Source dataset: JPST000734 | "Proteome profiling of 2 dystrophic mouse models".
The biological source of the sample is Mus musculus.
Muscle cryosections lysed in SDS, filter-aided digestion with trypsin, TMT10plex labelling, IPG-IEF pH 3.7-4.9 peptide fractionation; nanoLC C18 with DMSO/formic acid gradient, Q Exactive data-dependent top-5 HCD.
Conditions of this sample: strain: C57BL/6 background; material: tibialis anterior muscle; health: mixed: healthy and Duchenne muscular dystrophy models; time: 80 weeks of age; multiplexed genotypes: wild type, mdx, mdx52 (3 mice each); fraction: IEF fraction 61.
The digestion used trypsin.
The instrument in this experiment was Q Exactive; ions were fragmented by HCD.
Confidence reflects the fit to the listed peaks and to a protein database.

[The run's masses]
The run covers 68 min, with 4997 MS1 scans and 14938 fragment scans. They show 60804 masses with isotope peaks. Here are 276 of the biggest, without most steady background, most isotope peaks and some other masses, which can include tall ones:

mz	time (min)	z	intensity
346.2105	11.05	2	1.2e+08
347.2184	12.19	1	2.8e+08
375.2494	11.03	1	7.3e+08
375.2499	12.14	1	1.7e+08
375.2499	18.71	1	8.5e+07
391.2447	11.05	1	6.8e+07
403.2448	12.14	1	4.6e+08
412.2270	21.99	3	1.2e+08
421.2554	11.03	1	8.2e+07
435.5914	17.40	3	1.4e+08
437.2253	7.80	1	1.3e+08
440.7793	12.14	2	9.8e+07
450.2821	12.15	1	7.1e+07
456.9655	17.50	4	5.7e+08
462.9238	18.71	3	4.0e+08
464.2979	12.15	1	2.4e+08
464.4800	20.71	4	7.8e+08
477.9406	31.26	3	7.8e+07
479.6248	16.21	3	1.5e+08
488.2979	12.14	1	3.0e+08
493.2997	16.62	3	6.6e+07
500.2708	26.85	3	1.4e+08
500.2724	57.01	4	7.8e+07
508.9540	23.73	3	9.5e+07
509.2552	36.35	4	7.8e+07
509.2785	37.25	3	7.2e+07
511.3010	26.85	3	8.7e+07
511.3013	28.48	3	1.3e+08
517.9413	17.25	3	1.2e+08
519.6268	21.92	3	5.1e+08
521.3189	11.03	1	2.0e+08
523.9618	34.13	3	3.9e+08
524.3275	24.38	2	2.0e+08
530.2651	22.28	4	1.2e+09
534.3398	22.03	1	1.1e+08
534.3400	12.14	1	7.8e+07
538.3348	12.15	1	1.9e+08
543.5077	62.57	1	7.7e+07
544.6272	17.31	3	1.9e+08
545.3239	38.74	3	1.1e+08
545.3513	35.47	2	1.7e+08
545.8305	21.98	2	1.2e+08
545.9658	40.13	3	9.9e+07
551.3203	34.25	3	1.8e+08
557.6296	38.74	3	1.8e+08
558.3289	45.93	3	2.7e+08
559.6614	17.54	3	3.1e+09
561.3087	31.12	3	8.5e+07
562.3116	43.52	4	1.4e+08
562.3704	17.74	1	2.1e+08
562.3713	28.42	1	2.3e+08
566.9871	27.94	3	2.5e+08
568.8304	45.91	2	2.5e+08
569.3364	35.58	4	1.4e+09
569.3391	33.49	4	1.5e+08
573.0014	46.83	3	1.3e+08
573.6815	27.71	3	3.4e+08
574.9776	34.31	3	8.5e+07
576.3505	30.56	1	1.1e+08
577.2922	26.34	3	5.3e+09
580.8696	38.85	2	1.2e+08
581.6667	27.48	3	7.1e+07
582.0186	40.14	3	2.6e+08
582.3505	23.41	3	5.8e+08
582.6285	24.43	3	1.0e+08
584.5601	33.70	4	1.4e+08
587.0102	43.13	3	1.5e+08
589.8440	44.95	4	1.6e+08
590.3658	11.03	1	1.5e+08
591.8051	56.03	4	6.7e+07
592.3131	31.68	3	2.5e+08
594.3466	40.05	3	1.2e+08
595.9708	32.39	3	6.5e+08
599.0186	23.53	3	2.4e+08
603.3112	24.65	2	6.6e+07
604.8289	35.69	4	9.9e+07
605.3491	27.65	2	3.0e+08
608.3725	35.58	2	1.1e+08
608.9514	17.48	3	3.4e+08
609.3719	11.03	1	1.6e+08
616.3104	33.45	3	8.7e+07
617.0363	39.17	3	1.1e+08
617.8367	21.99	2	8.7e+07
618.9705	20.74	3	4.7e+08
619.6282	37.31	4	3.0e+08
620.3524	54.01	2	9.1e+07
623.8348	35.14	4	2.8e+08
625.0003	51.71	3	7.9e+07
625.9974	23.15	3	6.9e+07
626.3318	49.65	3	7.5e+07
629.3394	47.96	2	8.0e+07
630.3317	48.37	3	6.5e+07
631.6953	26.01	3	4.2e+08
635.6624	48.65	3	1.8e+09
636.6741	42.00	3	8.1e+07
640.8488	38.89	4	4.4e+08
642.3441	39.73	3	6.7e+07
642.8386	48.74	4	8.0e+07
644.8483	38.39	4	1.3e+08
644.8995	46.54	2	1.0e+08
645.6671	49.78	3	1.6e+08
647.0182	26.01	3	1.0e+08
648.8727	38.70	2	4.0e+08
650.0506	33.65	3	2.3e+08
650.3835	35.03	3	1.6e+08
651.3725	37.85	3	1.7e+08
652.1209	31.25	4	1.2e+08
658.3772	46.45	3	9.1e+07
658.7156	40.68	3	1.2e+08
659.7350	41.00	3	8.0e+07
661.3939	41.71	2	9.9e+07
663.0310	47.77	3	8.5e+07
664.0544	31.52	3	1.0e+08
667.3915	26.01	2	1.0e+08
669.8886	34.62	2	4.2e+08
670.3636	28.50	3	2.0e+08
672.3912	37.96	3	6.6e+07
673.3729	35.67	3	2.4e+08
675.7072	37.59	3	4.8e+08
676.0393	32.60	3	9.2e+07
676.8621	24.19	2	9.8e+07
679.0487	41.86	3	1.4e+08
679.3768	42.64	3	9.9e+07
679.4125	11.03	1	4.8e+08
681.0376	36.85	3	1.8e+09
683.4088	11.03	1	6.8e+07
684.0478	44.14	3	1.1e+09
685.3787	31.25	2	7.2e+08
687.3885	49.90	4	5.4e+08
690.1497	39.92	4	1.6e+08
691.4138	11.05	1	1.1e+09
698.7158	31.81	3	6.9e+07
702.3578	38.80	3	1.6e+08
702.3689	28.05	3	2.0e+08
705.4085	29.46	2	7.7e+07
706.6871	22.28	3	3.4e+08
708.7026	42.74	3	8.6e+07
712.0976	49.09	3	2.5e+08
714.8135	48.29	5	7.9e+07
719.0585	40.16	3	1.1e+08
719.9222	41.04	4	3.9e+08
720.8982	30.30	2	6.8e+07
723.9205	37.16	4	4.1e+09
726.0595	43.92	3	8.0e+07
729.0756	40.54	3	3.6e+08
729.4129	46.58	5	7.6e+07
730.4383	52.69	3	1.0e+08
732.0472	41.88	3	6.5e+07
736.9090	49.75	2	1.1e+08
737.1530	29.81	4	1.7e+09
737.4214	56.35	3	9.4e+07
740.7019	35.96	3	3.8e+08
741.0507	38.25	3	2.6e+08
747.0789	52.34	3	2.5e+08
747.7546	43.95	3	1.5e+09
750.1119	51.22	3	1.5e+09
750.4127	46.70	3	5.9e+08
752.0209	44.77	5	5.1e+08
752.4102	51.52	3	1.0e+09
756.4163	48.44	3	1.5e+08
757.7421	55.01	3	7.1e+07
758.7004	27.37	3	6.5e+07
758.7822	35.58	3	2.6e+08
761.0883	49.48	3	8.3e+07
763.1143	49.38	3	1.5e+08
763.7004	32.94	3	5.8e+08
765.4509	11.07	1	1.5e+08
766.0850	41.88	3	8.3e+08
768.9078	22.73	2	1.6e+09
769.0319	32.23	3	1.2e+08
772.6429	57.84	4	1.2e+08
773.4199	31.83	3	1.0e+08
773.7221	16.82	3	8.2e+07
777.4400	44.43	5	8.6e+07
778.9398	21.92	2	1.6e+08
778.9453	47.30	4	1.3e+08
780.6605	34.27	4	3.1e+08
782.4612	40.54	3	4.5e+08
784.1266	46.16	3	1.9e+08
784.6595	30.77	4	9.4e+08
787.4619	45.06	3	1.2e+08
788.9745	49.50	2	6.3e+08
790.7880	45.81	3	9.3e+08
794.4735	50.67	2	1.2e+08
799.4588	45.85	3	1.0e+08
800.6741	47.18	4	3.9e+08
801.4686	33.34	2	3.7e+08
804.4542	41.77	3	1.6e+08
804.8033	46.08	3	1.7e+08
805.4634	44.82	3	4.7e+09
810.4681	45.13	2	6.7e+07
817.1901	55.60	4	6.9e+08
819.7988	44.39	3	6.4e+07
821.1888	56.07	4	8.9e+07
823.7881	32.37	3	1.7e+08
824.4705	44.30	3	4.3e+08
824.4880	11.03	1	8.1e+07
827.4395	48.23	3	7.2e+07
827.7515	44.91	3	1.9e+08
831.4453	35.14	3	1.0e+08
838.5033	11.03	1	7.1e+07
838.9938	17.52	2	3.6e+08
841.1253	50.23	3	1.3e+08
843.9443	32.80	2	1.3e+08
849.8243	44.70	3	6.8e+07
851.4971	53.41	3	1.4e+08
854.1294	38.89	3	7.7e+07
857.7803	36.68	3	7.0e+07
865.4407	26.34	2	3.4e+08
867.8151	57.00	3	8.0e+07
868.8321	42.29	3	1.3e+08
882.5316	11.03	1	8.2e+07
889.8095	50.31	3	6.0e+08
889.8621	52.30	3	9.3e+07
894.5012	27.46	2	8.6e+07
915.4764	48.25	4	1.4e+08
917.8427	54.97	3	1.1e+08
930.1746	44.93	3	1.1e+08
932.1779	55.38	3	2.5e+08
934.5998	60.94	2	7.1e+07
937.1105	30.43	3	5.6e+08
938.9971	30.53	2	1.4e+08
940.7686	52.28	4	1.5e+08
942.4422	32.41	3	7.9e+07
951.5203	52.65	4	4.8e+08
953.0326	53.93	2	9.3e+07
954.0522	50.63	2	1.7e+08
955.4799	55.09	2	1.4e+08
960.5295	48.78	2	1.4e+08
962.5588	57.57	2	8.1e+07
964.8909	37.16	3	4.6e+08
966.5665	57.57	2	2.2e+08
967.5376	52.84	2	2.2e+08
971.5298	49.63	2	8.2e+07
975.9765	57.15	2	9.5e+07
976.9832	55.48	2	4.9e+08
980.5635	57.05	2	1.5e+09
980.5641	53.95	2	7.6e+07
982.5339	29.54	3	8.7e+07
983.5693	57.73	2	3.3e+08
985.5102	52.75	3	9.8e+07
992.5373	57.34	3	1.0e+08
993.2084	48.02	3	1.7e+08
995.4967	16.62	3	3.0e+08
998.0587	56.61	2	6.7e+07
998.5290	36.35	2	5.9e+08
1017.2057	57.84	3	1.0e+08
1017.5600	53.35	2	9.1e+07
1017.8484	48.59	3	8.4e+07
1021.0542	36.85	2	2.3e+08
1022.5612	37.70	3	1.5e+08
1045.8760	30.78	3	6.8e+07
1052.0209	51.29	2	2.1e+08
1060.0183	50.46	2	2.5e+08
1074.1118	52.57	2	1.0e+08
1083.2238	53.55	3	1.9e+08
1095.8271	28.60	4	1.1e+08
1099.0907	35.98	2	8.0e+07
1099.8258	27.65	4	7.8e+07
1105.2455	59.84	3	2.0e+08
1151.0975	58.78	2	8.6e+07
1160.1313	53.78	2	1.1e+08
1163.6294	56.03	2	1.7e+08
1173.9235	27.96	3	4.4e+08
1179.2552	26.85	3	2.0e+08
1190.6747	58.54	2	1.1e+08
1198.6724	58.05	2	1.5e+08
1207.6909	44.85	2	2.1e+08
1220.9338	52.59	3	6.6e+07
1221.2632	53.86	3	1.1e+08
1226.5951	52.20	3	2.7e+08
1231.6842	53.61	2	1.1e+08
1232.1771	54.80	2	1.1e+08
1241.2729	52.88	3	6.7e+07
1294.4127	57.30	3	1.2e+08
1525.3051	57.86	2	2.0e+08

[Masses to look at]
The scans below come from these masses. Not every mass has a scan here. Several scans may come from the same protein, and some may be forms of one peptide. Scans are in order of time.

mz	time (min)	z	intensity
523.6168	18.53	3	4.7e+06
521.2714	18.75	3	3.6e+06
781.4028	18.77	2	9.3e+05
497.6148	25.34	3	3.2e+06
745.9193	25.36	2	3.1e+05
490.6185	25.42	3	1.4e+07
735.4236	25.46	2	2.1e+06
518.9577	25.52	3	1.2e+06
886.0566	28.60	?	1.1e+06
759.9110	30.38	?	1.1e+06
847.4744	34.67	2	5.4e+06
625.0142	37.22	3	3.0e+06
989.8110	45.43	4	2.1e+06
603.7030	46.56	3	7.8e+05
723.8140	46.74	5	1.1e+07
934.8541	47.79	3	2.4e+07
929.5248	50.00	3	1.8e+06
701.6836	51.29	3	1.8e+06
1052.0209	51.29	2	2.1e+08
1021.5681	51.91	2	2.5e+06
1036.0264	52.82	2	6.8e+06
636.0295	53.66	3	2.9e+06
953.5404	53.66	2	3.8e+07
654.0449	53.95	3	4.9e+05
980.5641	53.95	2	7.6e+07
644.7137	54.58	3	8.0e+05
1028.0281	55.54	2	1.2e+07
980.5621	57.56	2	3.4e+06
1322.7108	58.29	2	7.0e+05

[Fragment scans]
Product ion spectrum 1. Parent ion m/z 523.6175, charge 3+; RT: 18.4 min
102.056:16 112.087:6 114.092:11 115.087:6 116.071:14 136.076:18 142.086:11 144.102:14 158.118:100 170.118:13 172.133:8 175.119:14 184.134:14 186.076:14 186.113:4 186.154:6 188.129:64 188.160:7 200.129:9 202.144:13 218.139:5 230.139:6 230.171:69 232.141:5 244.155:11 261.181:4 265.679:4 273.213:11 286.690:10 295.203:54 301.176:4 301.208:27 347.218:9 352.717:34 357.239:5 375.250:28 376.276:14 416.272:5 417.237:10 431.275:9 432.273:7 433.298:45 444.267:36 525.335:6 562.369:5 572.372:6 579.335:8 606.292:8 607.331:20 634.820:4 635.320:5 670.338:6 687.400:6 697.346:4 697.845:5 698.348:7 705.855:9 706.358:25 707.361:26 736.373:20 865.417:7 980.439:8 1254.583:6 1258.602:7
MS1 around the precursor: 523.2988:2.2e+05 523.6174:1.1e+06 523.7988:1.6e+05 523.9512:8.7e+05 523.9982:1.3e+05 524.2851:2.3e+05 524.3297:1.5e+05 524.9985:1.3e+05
Candidate: (+229.16)-AE(+14.02)YEEDRGK(+229.16)
Confidence: probable, 90%
Explained peaks: 102.056 imm(E); 112.087 imm(R-NH3); 136.076 imm(Y); 230.171 whole tag; 273.213 a1; 286.690 y3-NH3²⁺; 295.203 y3²⁺; 301.208 b1; 352.717 y4²⁺; 376.276 y1; 416.272 a2; 417.237 y5²⁺; 433.298 y2; 444.267 b2; 572.372 y3-NH3; 579.335 a3; 607.331 b3; 634.820 y8²⁺; 635.320 y8²⁺ M+1; 687.400 y4-NH3; 736.373 b4; 865.417 b5; 980.439 b6

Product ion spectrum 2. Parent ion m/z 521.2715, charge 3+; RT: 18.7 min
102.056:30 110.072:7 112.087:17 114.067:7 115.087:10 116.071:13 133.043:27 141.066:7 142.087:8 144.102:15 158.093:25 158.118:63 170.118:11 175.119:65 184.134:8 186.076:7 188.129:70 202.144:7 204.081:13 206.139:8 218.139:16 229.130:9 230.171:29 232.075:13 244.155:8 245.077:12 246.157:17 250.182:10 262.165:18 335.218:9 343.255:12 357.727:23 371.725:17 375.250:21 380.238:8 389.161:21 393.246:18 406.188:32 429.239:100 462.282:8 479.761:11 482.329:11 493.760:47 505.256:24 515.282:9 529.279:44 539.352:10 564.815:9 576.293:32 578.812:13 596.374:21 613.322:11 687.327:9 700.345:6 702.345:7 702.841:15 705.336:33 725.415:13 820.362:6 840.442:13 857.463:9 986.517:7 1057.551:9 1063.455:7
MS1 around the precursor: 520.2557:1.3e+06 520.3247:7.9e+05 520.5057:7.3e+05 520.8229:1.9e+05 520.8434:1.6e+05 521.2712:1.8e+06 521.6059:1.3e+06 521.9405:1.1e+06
Candidate: (+229.16)-LRGGEDEAVC(+57.02)AR
Confidence: secure, 99%
Explained peaks: 102.056 imm(E); 112.087 imm(R-NH3); 133.043 imm(C(cam)); 158.093 y1-NH3; 175.119 y1; 204.081 int C(+57.02)A-CO; 229.130 y2-NH3; 230.171 whole tag; 232.075 int C(+57.02)A; 245.077 int ED; 246.157 y2; 250.182 b2²⁺; 343.255 b1; 371.725 b5²⁺; 389.161 y3-NH3; 406.188 y3; 429.239 b6²⁺; 482.329 b2-NH3; 493.760 b7²⁺; 505.256 y4; 529.279 b8²⁺; 539.352 b3-NH3; 576.293 y5; 578.812 b9²⁺; 596.374 b4-NH3; 687.327 y6-H2O; 705.336 y6; 725.415 b5-NH3; 820.362 y7; 840.442 b6-NH3; 857.463 b6; 986.517 b7; 1057.551 b8; 1063.455 y10

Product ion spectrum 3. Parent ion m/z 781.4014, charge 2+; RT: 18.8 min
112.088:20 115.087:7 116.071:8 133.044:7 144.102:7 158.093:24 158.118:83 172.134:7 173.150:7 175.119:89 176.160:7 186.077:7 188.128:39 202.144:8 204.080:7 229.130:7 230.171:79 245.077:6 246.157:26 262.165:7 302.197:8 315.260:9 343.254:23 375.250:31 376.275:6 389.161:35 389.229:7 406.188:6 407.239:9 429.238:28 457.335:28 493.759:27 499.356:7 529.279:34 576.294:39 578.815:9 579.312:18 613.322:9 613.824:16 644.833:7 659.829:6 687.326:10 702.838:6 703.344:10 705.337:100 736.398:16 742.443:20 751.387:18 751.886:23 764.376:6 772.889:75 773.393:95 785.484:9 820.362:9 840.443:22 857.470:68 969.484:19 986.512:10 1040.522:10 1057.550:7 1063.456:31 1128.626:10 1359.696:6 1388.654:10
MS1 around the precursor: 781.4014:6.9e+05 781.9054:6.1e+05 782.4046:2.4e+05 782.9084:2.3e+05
Same neutral mass as scan 2, in a different charge state and at about the same time. The peaks in common include that scan's b9²⁺, y1, y2, y3, y5, y6, y7 and y10.
Candidate: (+229.16)-LRGGEDEAVC(+57.02)AR
Confidence: secure, 99%
Explained peaks: 112.088 imm(R-NH3); 133.044 imm(C(cam)); 158.093 y1-NH3; 175.119 y1; 229.130 y2-NH3; 230.171 whole tag; 245.077 int ED; 246.157 y2; 315.260 a1; 343.254 b1; 389.161 y3-NH3; 406.188 y3; 429.238 b6²⁺; 493.759 b7²⁺; 499.356 b2; 529.279 b8²⁺; 576.294 y5; 578.815 b9²⁺; 687.326 y6-H2O; 705.337 y6; 742.443 b5; 772.889 prec-NH3²⁺; 773.393 prec-NH3²⁺ M+1; 820.362 y7; 840.443 b6-NH3; 857.470 b6; 969.484 b7-NH3; 986.512 b7; 1040.522 b8-NH3; 1057.550 b8; 1063.456 y10

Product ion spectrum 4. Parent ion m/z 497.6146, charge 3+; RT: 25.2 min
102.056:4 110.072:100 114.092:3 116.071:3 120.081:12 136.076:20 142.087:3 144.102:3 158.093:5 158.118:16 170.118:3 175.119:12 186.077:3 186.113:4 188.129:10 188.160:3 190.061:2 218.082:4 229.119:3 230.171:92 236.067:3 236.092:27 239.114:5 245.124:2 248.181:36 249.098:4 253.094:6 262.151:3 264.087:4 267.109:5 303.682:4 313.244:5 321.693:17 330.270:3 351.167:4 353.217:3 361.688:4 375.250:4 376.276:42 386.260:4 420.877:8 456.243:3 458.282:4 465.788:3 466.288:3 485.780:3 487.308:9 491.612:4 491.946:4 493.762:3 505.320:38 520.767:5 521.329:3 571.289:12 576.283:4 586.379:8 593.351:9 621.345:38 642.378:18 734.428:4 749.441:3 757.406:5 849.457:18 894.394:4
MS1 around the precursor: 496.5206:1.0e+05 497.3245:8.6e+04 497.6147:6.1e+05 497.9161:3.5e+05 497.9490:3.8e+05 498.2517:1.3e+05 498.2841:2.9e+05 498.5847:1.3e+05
Candidate: (+229.16)-YK(+100.02)LDHEK(+229.16)
Confidence: probable, 90%
Explained peaks: 102.056 imm(E); 110.072 imm(H); 136.076 imm(Y); 229.119 int LD; 230.171 whole tag; 239.114 int HE-CO; 249.098 int HE-H2O; 253.094 int DH; 267.109 int HE; 321.693 y3²⁺; 376.276 y1; 487.308 y2-H2O; 491.612 prec-H2O³⁺; 491.946 prec-H2O³⁺ M+1; 493.762 b5²⁺; 505.320 y2; 593.351 a2; 621.345 b2; 642.378 y3; 734.428 b3; 757.406 y4; 849.457 b4

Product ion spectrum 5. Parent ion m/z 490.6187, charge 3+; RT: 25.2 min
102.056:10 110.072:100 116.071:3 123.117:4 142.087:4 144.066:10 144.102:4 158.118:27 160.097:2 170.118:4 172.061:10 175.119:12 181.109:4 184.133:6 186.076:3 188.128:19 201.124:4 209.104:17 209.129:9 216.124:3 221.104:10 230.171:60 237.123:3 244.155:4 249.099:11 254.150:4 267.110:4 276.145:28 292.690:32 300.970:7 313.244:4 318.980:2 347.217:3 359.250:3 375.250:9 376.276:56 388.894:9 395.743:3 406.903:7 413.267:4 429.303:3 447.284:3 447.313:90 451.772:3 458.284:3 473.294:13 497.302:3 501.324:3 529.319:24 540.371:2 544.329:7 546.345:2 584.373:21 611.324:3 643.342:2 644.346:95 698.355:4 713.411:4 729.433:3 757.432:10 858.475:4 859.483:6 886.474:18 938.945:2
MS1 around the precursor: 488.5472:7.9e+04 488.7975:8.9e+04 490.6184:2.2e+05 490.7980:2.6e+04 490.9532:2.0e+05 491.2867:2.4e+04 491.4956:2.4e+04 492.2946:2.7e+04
Candidate: (+229.16)-AK(+100.02)DIEHAK(+229.16)
Confidence: probable, 90%
Explained peaks: 102.056 imm(E); 110.072 imm(H); 181.109 int HA-CO; 209.104 int HA; 230.171 whole tag; 249.099 int EH-H2O; 267.110 int EH; 292.690 y3²⁺; 359.250 y1-NH3; 376.276 y1; 429.303 y2-H2O; 447.313 y2; 501.324 a2; 529.319 b2; 584.373 y3; 644.346 b3; 713.411 y4; 729.433 a4; 757.432 b4; 858.475 a5; 886.474 b5

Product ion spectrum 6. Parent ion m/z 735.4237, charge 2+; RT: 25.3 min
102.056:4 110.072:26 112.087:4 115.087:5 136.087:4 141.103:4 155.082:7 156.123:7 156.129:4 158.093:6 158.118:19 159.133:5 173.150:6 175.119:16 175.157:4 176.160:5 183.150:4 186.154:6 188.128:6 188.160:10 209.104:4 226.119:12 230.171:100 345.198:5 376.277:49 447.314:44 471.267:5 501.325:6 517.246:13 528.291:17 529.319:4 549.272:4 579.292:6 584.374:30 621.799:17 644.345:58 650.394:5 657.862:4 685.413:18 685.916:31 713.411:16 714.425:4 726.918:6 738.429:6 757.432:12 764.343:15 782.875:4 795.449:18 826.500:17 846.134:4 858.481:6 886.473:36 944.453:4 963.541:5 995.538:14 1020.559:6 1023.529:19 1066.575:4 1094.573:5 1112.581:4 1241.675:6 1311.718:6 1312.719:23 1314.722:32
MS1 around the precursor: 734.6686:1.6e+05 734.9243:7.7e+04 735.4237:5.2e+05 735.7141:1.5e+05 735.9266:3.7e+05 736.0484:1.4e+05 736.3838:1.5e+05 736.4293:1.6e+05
Same neutral mass as scan 5, at another charge and at about the same time. Recurring here: scan 5's b2, b3, b4, b5, y1, y2, y3 and y4.
Candidate: (+229.16)-AK(+100.02)DIEHAK(+229.16)
Confidence: probable, 90%
Explained peaks: 102.056 imm(E); 110.072 imm(H); 230.171 whole tag; 376.277 y1; 447.314 y2; 471.267 y6²⁺; 501.325 a2; 529.319 b2; 584.374 y3; 644.345 b3; 713.411 y4; 757.432 b4; 826.500 y5; 858.481 a5; 886.473 b5; 995.538 a6; 1023.529 b6; 1066.575 a7; 1094.573 b7

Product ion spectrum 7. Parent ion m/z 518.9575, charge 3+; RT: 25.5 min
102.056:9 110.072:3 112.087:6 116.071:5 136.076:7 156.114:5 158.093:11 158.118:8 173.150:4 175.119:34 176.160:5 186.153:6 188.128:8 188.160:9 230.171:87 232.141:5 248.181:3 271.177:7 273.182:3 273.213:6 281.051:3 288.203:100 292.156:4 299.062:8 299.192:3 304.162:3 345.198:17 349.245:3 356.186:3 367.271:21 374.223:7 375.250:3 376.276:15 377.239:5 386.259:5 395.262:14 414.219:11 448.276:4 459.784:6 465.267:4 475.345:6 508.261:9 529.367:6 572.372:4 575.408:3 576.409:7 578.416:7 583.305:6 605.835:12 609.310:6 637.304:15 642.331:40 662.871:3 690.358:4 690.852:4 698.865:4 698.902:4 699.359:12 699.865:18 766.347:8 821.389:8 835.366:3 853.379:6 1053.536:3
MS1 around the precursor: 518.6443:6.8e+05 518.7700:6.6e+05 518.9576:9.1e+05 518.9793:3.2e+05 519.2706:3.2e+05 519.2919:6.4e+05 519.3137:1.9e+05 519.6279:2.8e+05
Candidate: (+229.16)-DYEESIK(+229.16)GR
Confidence: secure, 99%
Explained peaks: 102.056 imm(E); 112.087 imm(R-NH3); 136.076 imm(Y); 158.093 y1-NH3; 175.119 y1; 230.171 whole tag; 232.141 y2; 345.198 b1; 386.259 y5-H2O²⁺; 395.262 y5²⁺; 459.784 y6²⁺; 508.261 b2; 572.372 y3-NH3; 605.835 y8²⁺; 609.310 a3; 637.304 b3; 766.347 b4; 835.366 b5-H2O; 853.379 b5

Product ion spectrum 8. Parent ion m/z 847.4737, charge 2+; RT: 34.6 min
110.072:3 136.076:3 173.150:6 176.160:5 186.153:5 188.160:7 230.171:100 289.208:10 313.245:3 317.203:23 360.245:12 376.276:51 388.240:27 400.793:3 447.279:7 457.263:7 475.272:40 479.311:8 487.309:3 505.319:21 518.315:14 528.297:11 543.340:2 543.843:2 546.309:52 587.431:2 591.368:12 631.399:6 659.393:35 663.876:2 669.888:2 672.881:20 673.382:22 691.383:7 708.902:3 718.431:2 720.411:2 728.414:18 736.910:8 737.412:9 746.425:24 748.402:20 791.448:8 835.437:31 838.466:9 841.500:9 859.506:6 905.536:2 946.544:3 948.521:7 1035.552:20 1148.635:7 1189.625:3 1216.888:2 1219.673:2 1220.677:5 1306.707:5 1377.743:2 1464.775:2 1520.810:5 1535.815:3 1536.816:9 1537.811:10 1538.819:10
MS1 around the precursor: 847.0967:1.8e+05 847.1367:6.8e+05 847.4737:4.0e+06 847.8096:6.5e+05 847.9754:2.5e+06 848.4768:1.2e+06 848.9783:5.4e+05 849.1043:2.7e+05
Candidate: (+229.16)-SASALSISGGEEK(+229.16)
Confidence: secure, 99%
Explained peaks: 230.171 whole tag; 289.208 a1; 317.203 b1; 360.245 a2; 376.276 y1; 388.240 b2; 447.279 a3; 457.263 b3-H2O; 475.272 b3; 487.309 y2-H2O; 505.319 y2; 518.315 a4; 528.297 b4-H2O; 546.309 b4; 631.399 a5; 659.393 b5; 691.383 y4; 718.431 a6; 728.414 b6-H2O; 746.425 b6; 748.402 y5; 835.437 y6; 838.466 prec-H2O²⁺; 841.500 b7-H2O; 859.506 b7; 946.544 b8; 948.521 y7; 1035.552 y8; 1148.635 y9; 1189.625 b11; 1219.673 y10; 1306.707 y11; 1377.743 y12

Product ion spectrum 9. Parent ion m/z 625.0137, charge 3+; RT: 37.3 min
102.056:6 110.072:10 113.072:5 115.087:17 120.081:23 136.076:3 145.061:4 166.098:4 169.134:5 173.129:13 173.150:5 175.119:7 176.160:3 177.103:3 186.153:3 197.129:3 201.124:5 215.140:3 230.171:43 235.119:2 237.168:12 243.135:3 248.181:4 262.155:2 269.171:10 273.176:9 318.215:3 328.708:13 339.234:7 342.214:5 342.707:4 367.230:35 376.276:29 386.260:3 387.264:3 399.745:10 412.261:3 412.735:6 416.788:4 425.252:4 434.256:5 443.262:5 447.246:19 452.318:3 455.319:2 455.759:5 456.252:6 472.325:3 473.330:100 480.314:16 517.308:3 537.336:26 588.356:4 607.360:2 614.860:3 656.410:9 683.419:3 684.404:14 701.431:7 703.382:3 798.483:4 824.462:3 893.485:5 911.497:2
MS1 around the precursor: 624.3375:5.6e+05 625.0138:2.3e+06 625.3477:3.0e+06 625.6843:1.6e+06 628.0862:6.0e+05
Candidate: (+229.16)-HIGFRSLEDDPK(+229.16) with an M+1 precursor
Confidence: probable, 90%
Explained peaks: 102.056 imm(E); 110.072 imm(H); 120.081 imm(F); 173.129 int SL-CO; 201.124 int SL; 215.140 int LE-CO; 230.171 whole tag; 237.168 y2²⁺; 243.135 int LE; 269.171 b3²⁺; 339.234 a1; 342.707 b4²⁺; 367.230 b1; 376.276 y1; 452.318 a2; 455.319 y2-H2O; 455.759 b6-NH3²⁺; 473.330 y2; 480.314 b2; 537.336 b3; 588.356 y3; 656.410 a4; 684.404 b4; 703.382 y4

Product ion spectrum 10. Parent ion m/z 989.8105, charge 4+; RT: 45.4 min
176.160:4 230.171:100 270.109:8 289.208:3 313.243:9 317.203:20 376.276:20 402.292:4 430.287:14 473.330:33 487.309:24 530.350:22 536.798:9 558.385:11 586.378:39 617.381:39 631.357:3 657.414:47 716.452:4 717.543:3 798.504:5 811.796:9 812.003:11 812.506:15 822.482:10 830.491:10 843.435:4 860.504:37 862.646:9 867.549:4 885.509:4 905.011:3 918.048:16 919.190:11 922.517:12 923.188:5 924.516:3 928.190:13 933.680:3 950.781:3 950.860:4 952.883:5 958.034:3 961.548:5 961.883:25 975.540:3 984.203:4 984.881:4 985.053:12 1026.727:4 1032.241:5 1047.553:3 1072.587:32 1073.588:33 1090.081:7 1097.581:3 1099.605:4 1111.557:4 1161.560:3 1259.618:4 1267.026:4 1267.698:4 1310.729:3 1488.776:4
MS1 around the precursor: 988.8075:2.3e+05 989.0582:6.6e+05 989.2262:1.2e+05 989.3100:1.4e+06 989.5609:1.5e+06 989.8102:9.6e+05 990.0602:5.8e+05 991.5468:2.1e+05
Candidate: (+229.16)-SLGVAPLLGNNK(+229.16)PDASK(+229.16)DSTEVPDGSVSGPK(+229.16) with an M+3 precursor
Confidence: secure, 99%
Explained peaks: 230.171 whole tag; 270.109 int PDG; 289.208 a1; 317.203 b1; 376.276 y1; 402.292 a2; 430.287 b2; 473.330 y2; 487.309 b3; 530.350 y3; 536.798 y9²⁺; 558.385 a4; 586.378 b4; 617.381 y4; 657.414 b5; 716.452 y5; 812.003 b12²⁺; 812.506 b12²⁺ M+1; 822.482 b18³⁺; 860.504 y7; 867.549 b7; 918.048 b14²⁺; 928.190 b21³⁺; 975.540 y8; 1072.587 y9; 1073.588 y9 M+1; 1099.605 y26³⁺; 1488.776 y13

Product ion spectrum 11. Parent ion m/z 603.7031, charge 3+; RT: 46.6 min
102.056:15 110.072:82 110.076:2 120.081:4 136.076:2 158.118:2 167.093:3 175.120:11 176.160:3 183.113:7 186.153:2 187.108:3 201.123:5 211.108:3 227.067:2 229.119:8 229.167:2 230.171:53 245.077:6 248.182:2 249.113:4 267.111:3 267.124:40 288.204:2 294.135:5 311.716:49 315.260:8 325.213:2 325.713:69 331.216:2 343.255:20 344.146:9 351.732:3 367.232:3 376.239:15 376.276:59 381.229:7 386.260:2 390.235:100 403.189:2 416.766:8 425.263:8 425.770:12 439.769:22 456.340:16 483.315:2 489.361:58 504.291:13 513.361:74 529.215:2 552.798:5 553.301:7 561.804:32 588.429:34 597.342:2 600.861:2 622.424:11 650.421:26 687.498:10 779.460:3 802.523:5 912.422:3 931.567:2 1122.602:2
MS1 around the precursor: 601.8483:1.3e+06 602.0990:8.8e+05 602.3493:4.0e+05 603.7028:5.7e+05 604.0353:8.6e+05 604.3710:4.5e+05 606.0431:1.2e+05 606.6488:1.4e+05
Candidate: (+229.16)-LLGHEVEDVVIK(+229.16)
Confidence: secure, 99%
Explained peaks: 102.056 imm(E); 110.072 imm(H); 201.123 int EV-CO; 211.108 int EV-H2O; 227.067 int ED-H2O; 229.119 int EV; 230.171 whole tag; 245.077 int ED; 267.111 int HE; 315.260 a1; 325.713 b4²⁺; 343.255 b1; 344.146 int VED; 376.276 y1; 381.229 b5-H2O²⁺; 390.235 b5²⁺; 439.769 b6²⁺; 456.340 b2; 489.361 y2; 504.291 b7²⁺; 513.361 b3; 552.798 b8-H2O²⁺; 553.301 b8-H2O²⁺ M+1; 561.804 b8²⁺; 588.429 y3; 622.424 a4; 650.421 b4; 687.498 y4; 779.460 b5; 802.523 y5; 931.567 y6; 1122.602 b8

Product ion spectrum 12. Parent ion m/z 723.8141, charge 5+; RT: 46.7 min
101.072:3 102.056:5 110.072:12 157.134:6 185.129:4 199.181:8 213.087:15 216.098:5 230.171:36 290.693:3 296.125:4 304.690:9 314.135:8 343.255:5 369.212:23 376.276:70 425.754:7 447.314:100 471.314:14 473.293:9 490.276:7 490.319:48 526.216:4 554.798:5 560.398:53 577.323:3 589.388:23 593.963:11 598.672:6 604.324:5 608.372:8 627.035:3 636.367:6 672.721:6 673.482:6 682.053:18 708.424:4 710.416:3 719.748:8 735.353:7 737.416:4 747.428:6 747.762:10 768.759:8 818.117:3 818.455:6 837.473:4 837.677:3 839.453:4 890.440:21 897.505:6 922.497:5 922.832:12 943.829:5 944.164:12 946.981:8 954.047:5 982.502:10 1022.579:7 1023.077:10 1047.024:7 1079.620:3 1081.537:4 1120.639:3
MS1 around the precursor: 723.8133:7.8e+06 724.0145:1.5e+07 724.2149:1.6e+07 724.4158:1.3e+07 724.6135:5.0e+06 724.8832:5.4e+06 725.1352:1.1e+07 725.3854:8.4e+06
Candidate: (+229.16)-EAW(+3.99)DK(+229.16)DK(+229.16)TQIHIM(+15.99)PDTPDIILAK(+229.16)
Confidence: favoured, 70%
Close rivals: (+229.16)-EAW(+3.99)DK(+229.16)DK(+229.16)TQIHIMPDTP(+15.99)DIILAK(+229.16) (outside chance, 5%); (+229.16)-EAW(+3.99)DK(+229.16)DK(+229.16)TQIHIMP(+15.99)DTPDIILAK(+229.16) (outside chance, 5%); something unlisted (outside chance, 20%)
Same sequence; the site is what is uncertain.
Explained peaks, taking the likeliest candidate: 101.072 imm(Q); 102.056 imm(E); 110.072 imm(H); 157.134 int LA-CO; 185.129 int LA; 213.087 int PD; 230.171 whole tag; 296.125 int PDT-H2O; 314.135 int PDT; 376.276 y1; 447.314 y2; 473.293 int DK(+229.16); 526.216 int PDTPD; 560.398 y3; 598.672 b9³⁺; 604.324 b6²⁺; 636.367 b10³⁺; 673.482 y4; 682.053 b11³⁺; 719.748 b12³⁺; 735.353 b4; 768.759 b13³⁺; 839.453 b15³⁺; 897.505 b9²⁺; 943.829 b18³⁺; 944.164 b18³⁺ M+1; 954.047 b10²⁺; 1022.579 b11²⁺; 1023.077 b11²⁺ M+1

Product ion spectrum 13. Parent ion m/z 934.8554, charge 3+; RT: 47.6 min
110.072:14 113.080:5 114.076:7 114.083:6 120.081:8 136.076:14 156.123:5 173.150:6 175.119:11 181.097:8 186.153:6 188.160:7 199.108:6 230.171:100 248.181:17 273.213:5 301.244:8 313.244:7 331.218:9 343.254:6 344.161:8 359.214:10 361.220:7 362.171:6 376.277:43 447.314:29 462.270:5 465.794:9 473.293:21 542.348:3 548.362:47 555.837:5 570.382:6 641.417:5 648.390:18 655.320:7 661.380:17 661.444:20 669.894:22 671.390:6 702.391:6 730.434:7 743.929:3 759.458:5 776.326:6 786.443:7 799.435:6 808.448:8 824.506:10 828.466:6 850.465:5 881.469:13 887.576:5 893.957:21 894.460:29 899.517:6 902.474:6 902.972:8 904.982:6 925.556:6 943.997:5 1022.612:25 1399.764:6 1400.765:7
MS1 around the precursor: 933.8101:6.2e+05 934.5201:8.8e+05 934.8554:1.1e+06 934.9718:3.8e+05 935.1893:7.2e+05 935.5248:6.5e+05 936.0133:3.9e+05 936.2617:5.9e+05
Candidate: (+229.16)-ERGK(+229.16)PM(+15.99)LDFETPTYITAK(+229.16) with an M+2 precursor
Confidence: favoured, 80%
Close rivals: (+229.16)-ERGK(+229.16)P(+15.99)MLDFETPTYITAK(+229.16) with an M+2 precursor (outside chance, 5%)
Same sequence; the site is what is uncertain.
Explained peaks, taking the likeliest candidate: 120.081 imm(F); 136.076 imm(Y); 230.171 whole tag; 331.218 a1; 344.161 int PTY-H2O; 359.214 b1; 362.171 int PTY; 376.277 y1; 447.314 y2; 548.362 y3; 661.444 y4; 824.506 y5; 881.469 b11-NH3²⁺; 925.556 y6; 1022.612 y7; 1399.764 y10; 1400.765 y10 M+1

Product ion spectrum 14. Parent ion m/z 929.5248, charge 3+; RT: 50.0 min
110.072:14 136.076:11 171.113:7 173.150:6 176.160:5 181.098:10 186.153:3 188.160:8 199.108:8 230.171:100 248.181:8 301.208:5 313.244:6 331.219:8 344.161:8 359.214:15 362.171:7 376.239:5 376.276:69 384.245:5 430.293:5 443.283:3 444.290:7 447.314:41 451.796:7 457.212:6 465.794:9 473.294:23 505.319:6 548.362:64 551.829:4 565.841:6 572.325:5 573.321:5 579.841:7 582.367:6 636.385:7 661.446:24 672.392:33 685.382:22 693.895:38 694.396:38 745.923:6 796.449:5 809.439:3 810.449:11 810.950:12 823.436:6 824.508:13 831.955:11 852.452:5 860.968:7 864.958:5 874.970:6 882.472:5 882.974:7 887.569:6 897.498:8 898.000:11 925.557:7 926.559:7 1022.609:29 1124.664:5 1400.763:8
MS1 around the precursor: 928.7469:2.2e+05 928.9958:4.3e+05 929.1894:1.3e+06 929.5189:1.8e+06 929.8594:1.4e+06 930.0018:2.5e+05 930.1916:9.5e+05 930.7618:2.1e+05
Candidate: (+229.16)-ERGK(+229.16)PMLDFETPTYITAK(+229.16) with an M+2 precursor
Confidence: secure, 99%
Explained peaks: 136.076 imm(Y); 230.171 whole tag; 344.161 int PTY-H2O; 359.214 b1; 362.171 int PTY; 376.276 y1; 447.314 y2; 457.212 int PMLD; 505.319 b5-NH3²⁺; 548.362 y3; 661.446 y4; 824.508 y5; 925.557 y6; 926.559 y6 M+1; 1022.609 y7

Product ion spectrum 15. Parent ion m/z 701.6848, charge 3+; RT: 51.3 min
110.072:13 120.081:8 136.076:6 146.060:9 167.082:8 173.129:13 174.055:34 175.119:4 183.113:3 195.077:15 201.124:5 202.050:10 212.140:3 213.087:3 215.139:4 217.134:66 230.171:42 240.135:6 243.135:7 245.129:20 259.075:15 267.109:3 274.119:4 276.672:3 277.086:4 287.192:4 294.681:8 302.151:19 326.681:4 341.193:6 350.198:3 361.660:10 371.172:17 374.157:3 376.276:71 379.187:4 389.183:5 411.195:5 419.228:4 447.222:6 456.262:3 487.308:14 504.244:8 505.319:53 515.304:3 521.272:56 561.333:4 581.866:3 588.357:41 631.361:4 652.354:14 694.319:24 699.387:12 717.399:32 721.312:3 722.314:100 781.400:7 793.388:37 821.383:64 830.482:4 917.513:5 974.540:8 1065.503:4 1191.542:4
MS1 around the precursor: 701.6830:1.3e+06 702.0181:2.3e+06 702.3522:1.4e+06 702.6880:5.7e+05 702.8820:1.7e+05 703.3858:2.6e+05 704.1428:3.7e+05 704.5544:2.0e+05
Candidate: (+229.16)-GC(+57.02)GW(+31.99)VPFGSLEM(+15.99)EK(+229.16)
Confidence: probable, 90%
Explained peaks: 120.081 imm(F); 230.171 whole tag; 287.192 b1; 294.681 y3-CH4SO²⁺; 302.151 int PFG; 326.681 y3²⁺; 376.276 y1; 389.183 int PFGS; 419.228 a2; 447.222 b2; 487.308 y2-H2O; 504.244 b3; 505.319 y2; 588.357 y3-CH4SO; 652.354 y3; 694.319 a4; 717.399 y4-CH4SO; 722.314 b4; 781.400 y4; 793.388 a5; 821.383 b5; 830.482 y5-CH4SO; 917.513 y6-CH4SO; 974.540 y7-CH4SO; 1065.503 b7; 1191.542 b9-H2O

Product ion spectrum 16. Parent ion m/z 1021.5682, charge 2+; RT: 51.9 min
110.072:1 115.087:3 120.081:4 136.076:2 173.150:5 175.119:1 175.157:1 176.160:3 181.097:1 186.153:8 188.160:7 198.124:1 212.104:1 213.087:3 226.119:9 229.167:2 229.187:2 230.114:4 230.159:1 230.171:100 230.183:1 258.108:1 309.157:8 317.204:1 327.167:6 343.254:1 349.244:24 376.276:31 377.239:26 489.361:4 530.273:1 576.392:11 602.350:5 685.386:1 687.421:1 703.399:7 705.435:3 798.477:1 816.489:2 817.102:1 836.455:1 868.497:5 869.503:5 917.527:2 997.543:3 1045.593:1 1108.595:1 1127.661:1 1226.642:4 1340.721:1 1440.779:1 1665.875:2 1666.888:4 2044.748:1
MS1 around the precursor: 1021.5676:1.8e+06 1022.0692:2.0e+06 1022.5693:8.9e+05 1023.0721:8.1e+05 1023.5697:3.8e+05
Candidate: (+229.16)-FPQTITQEYESIK(+229.16)
Confidence: secure, 99%
Explained peaks: 120.081 imm(F); 136.076 imm(Y); 198.124 int PQ-CO; 212.104 int QT-H2O; 226.119 int PQ; 230.114 int QT; 230.171 whole tag; 258.108 int QE; 309.157 int PQT-H2O; 327.167 int PQT; 349.244 a1; 376.276 y1; 377.239 b1; 489.361 y2; 576.392 y3; 602.350 b3; 685.386 b4-H2O; 687.421 y4-H2O; 703.399 b4; 705.435 y4; 798.477 b5-H2O; 816.489 b5; 868.497 y5; 917.527 b6; 997.543 y6; 1045.593 b7; 1226.642 y8; 1440.779 y10

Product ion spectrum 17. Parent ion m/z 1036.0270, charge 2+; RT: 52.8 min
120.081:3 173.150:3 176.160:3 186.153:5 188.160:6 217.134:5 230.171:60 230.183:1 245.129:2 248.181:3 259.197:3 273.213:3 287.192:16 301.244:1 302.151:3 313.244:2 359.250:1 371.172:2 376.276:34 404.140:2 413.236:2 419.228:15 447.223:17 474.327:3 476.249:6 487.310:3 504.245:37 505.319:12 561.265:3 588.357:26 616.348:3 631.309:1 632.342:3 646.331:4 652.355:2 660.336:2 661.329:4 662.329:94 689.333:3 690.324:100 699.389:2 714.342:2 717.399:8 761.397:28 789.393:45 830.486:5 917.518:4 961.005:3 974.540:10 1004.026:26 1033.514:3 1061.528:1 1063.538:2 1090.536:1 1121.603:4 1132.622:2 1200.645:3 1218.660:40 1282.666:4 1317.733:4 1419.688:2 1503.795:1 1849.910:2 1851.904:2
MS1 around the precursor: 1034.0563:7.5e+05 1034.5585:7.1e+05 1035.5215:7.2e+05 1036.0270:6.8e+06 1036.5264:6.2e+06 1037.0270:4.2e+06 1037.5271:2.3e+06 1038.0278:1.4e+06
Against scan 15, the neutral mass is about 31.99 Da lighter. The peaks in common include that scan's b1, b2, b3, y1, y2 and y3. Shifted by that mass: scan 15's b4 to 690.324, b5 to 789.393, b7 to 1033.514.
Candidate: (+229.16)-GC(+57.02)GWVPFGSLEM(+15.99)EK(+229.16)
Confidence: secure, 99%
Explained peaks: 120.081 imm(F); 217.134 int PF-CO; 230.171 whole tag; 245.129 int PF; 259.197 a1; 287.192 b1; 302.151 int PFG; 359.250 y1-NH3; 376.276 y1; 404.140 int C(+57.02)GW; 419.228 a2; 447.223 b2; 476.249 a3; 487.310 y2-H2O; 504.245 b3; 505.319 y2; 588.357 y3-CH4SO; 631.309 int PFGSLE; 652.355 y3; 662.329 a4; 690.324 b4; 717.399 y4-CH4SO; 761.397 a5; 789.393 b5; 830.486 y5-CH4SO; 917.518 y6-CH4SO; 974.540 y7-CH4SO; 1004.026 prec-CH4SO²⁺; 1033.514 b7; 1090.536 b8; 1121.603 y8-CH4SO; 1218.660 y9-CH4SO; 1282.666 y9; 1317.733 y10-CH4SO; 1419.688 b11

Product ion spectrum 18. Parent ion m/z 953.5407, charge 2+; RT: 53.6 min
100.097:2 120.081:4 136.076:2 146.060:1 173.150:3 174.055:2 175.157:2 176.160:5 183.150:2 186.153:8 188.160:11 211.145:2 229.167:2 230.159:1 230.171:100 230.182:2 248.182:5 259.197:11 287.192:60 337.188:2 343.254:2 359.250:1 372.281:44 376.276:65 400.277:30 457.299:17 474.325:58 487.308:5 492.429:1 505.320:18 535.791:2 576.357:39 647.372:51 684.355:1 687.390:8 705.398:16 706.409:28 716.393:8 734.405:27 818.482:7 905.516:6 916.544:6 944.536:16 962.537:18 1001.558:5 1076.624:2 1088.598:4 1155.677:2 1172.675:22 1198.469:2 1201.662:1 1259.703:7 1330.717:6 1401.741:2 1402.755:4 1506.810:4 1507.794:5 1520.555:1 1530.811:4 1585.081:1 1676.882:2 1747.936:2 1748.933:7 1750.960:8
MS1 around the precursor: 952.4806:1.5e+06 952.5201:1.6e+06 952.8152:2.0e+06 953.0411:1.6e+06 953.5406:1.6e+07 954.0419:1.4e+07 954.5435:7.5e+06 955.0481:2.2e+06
Candidate: (+229.16)-GIGW(+3.99)SPLGSLEAEK(+229.16)
Confidence: probable, 90%
Explained peaks: 183.150 int PL-CO; 211.145 int PL; 230.171 whole tag; 259.197 a1; 287.192 b1; 359.250 y1-NH3; 372.281 a2; 376.276 y1; 400.277 b2; 457.299 b3; 487.308 y2-H2O; 505.320 y2; 576.357 y3; 647.372 b4; 687.390 y4-H2O; 705.398 y4; 706.409 a5; 716.393 b5-H2O; 734.405 b5; 818.482 y5; 905.516 y6; 916.544 a7; 944.536 b7; 962.537 y7; 1001.558 b8; 1088.598 b9; 1172.675 y9; 1259.703 y10; 1330.717 b11; 1506.810 y12; 1530.811 b13

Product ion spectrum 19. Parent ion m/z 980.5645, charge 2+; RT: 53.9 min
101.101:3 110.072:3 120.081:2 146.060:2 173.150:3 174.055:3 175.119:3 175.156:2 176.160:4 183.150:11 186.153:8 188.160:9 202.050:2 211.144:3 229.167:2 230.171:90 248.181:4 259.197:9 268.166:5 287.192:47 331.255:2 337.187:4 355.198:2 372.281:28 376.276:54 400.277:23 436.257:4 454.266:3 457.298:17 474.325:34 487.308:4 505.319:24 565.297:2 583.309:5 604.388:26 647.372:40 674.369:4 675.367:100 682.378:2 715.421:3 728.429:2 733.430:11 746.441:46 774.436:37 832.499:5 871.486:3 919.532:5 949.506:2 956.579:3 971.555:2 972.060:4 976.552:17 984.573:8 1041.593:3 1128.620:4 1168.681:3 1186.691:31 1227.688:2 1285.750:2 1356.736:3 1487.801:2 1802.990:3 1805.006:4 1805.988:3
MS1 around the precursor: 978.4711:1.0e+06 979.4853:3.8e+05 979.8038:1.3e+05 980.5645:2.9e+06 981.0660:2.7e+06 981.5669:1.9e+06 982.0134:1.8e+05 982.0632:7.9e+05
Candidate: (+229.16)-GIGW(+31.99)VPIGSVEVEK(+229.16)
Confidence: probable, 90%
Explained peaks: 183.150 int PI-CO; 211.144 int PI; 230.171 whole tag; 259.197 a1; 268.166 int PIG; 287.192 b1; 355.198 int PIGS; 372.281 a2; 376.276 y1; 400.277 b2; 454.266 int PIGSV; 457.298 b3; 487.308 y2-H2O; 505.319 y2; 583.309 int PIGSVE; 604.388 y3; 647.372 a4; 675.367 b4; 715.421 y4-H2O; 733.430 y4; 746.441 a5; 774.436 b5; 832.499 y5; 871.486 b6; 919.532 y6; 956.579 a7; 971.555 prec-H2O²⁺; 972.060 prec-H2O²⁺ M+1; 976.552 y7; 984.573 b7; 1041.593 b8; 1128.620 b9; 1168.681 y9-H2O; 1186.691 y9; 1227.688 b10; 1285.750 y10; 1356.736 b11

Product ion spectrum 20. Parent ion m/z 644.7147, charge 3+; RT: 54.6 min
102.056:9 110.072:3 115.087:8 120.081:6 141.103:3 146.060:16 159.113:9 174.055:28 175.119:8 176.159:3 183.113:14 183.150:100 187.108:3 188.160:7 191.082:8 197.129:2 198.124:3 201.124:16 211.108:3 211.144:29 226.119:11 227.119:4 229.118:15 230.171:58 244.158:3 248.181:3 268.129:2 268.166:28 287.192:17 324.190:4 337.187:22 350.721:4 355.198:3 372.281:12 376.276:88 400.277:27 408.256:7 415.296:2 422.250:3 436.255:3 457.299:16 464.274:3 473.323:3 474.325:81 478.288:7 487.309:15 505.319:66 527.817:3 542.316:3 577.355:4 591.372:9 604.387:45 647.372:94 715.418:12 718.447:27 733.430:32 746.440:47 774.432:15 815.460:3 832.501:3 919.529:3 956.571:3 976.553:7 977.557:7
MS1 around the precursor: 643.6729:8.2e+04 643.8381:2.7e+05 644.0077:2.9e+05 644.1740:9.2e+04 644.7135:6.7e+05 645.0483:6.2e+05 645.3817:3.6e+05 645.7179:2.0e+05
Compared with scan 19, this peptide measures about 27.99 Da lighter. The peaks in common include scan 19's b3, y1, y2, y3, y4, y5, y6 and y7. Shifted by that mass: scan 19's b4 to 647.372, b5 to 746.440, b7 to 956.571.
Candidate: (+229.16)-GIGW(+3.99)VPIGSVEVEK(+229.16)
Confidence: probable, 90%
Explained peaks: 102.056 imm(E); 159.113 int SV-CO; 183.150 int PI-CO; 187.108 int SV; 197.129 int VP; 201.124 int VE-CO; 211.108 int VE-H2O; 211.144 int PI; 229.118 int VE; 230.171 whole tag; 244.158 y2-H2O²⁺; 268.166 int PIG; 287.192 b1; 355.198 int PIGS; 372.281 a2; 376.276 y1; 400.277 b2; 457.299 b3; 487.309 y2-H2O; 505.319 y2; 604.387 y3; 647.372 b4; 715.418 y4-H2O; 718.447 a5; 733.430 y4; 746.440 b5; 832.501 y5; 919.529 y6; 956.571 b7; 976.553 y7; 977.557 y7 M+1

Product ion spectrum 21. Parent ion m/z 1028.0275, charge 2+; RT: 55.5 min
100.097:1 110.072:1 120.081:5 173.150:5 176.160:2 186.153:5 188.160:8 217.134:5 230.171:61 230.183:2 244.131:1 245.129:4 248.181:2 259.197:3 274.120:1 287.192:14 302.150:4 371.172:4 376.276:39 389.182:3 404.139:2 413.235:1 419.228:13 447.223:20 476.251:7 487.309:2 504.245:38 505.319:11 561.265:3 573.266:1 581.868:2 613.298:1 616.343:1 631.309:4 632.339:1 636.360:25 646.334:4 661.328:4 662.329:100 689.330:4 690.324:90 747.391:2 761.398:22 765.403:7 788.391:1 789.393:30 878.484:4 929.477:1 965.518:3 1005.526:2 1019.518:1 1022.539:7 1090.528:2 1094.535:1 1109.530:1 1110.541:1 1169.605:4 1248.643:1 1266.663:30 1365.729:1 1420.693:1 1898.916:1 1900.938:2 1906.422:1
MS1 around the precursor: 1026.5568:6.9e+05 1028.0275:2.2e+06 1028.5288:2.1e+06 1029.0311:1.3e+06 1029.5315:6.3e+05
Relative to scan 17, this peptide measures about 16.00 Da lighter. Recurring here: scan 17's b1, b2, b3, b4, b5, b8, y1 and y2. Moved by the same mass: that scan's y3 to 636.360, y9 to 1266.663.
Candidate: (+229.16)-GC(+57.02)GWVPFGSLEMEK(+229.16)
Confidence: secure, 99%
Explained peaks: 120.081 imm(F); 217.134 int PF-CO; 230.171 whole tag; 245.129 int PF; 259.197 a1; 287.192 b1; 302.150 int PFG; 376.276 y1; 389.182 int PFGS; 404.139 int C(+57.02)GW; 419.228 a2; 447.223 b2; 476.251 a3; 487.309 y2-H2O; 504.245 b3; 505.319 y2; 631.309 int PFGSLE; 636.360 y3; 662.329 a4; 690.324 b4; 747.391 y4-H2O; 761.398 a5; 765.403 y4; 789.393 b5; 878.484 y5; 965.518 y6; 1019.518 prec-NH3²⁺; 1022.539 y7; 1090.528 b8; 1169.605 y8; 1248.643 y9-H2O; 1266.663 y9; 1365.729 y10

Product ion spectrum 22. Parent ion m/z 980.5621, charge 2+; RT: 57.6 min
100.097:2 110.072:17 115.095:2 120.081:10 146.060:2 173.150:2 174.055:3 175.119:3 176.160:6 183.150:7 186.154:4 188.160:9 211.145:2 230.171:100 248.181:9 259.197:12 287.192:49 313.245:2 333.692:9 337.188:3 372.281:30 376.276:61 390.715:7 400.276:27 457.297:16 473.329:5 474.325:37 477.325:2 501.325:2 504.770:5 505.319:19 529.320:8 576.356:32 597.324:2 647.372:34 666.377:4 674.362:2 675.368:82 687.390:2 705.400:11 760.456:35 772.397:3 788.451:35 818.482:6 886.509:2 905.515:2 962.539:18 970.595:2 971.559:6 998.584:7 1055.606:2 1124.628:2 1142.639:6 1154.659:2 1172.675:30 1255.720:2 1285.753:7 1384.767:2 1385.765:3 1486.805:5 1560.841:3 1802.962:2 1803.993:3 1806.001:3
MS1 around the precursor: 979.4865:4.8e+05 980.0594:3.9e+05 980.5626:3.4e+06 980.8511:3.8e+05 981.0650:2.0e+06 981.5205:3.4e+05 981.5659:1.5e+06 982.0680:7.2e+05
Candidate: (+229.16)-GIGW(+31.99)LPLGSLEAEK(+229.16)
Confidence: probable, 90%
Explained peaks: 183.150 int LP-CO; 211.145 int LP; 230.171 whole tag; 259.197 a1; 287.192 b1; 372.281 a2; 376.276 y1; 400.276 b2; 457.297 b3; 505.319 y2; 576.356 y3; 597.324 int PLGSLE; 647.372 a4; 675.368 b4; 687.390 y4-H2O; 705.400 y4; 760.456 a5; 788.451 b5; 818.482 y5; 905.515 y6; 962.539 y7; 970.595 a7; 971.559 prec-H2O²⁺; 998.584 b7; 1055.606 b8; 1124.628 b9-H2O; 1142.639 b9; 1154.659 y9-H2O; 1172.675 y9; 1255.720 b10; 1285.753 y10; 1384.767 b11; 1385.765 b11 M+1; 1486.805 y11-NH3; 1560.841 y12

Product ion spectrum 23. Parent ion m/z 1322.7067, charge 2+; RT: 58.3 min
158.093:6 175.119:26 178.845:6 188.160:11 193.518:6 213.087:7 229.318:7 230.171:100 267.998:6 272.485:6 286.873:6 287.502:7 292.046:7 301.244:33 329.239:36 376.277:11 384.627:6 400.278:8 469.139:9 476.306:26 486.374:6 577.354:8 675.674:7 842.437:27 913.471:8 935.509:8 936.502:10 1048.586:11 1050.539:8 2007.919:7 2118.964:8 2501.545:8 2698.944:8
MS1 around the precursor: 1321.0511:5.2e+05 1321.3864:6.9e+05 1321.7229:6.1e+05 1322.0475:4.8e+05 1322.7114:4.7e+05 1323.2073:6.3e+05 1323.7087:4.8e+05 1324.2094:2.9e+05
Candidate: (+229.16)-VFTTQELVQAFTHAPAALEADR
Confidence: probable, 90%
Explained peaks: 158.093 y1-NH3; 175.119 y1; 230.171 whole tag; 301.244 a1; 329.239 b1; 476.306 b2; 577.354 b3; 842.437 y8; 913.471 y9; 935.509 b6; 1048.586 b7; 1050.539 y10

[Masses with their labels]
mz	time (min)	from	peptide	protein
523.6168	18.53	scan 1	(+229.16)-AE(+14.02)YEEDRGK(+229.16)	Neb
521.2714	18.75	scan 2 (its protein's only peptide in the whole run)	(+229.16)-LRGGEDEAVC(+57.02)AR	Map1s (rests on one peptide)
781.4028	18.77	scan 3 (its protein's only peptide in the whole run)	(+229.16)-LRGGEDEAVC(+57.02)AR	Map1s (rests on one peptide)
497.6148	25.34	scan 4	(+229.16)-YK(+100.02)LDHEK(+229.16)	Neb
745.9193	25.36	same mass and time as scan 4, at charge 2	(+229.16)-YK(+100.02)LDHEK(+229.16)	Neb
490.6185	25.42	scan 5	(+229.16)-AK(+100.02)DIEHAK(+229.16)	Neb
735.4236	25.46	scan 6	(+229.16)-AK(+100.02)DIEHAK(+229.16)	Neb
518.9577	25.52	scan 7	(+229.16)-DYEESIK(+229.16)GR	Neb
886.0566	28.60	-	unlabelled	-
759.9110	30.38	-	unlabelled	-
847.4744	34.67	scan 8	(+229.16)-SASALSISGGEEK(+229.16)	Neb
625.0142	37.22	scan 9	(+229.16)-HIGFRSLEDDPK(+229.16) with an M+1 precursor	Neb
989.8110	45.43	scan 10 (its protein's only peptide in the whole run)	(+229.16)-SLGVAPLLGNNK(+229.16)PDASK(+229.16)DSTEVPDGSVSGPK(+229.16) with an M+3 precursor	Mia3 (rests on one peptide)
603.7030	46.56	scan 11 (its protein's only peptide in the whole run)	(+229.16)-LLGHEVEDVVIK(+229.16)	Upf1 (rests on one peptide)
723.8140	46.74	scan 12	(+229.16)-EAW(+3.99)DK(+229.16)DK(+229.16)TQIHIM(+15.99)PDTPDIILAK(+229.16) (site uncertain)	Neb
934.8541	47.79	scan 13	(+229.16)-ERGK(+229.16)PM(+15.99)LDFETPTYITAK(+229.16) with an M+2 precursor (site uncertain)	Neb
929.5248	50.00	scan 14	(+229.16)-ERGK(+229.16)PMLDFETPTYITAK(+229.16) with an M+2 precursor	Neb
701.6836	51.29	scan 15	(+229.16)-GC(+57.02)GW(+31.99)VPFGSLEM(+15.99)EK(+229.16)	Neb
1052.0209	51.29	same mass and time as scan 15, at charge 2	(+229.16)-GC(+57.02)GW(+31.99)VPFGSLEM(+15.99)EK(+229.16)	Neb
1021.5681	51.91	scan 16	(+229.16)-FPQTITQEYESIK(+229.16)	Neb
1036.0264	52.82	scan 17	(+229.16)-GC(+57.02)GWVPFGSLEM(+15.99)EK(+229.16)	Neb
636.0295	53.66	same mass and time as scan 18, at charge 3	(+229.16)-GIGW(+3.99)SPLGSLEAEK(+229.16)	Neb
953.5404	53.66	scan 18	(+229.16)-GIGW(+3.99)SPLGSLEAEK(+229.16)	Neb
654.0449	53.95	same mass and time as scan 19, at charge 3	(+229.16)-GIGW(+31.99)VPIGSVEVEK(+229.16)	Neb
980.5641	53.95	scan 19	(+229.16)-GIGW(+31.99)VPIGSVEVEK(+229.16)	Neb
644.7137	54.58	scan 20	(+229.16)-GIGW(+3.99)VPIGSVEVEK(+229.16)	Neb
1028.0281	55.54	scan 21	(+229.16)-GC(+57.02)GWVPFGSLEMEK(+229.16)	Neb
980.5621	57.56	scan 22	(+229.16)-GIGW(+31.99)LPLGSLEAEK(+229.16)	Neb
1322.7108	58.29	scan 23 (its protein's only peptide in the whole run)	(+229.16)-VFTTQELVQAFTHAPAALEADR	Ahsa1 (rests on one peptide)

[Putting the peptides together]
- Scans 1, 4, 5, 6, 7, 8, 9, 12, 13, 14, 15, 16, 17, 18, 19, 20, 21 and 22: 13 peptides of Nebulin (Neb, A0A571BF58). These scans cover residues 149-156, 455-463, 713-725, 953-966, 1826-1837, 1929-1942, 2416-2429, 2477-2499, 3874-3887, 4732-4738, 6668-6685, 6699-6707 and 7392-7404 of its 7523 residues.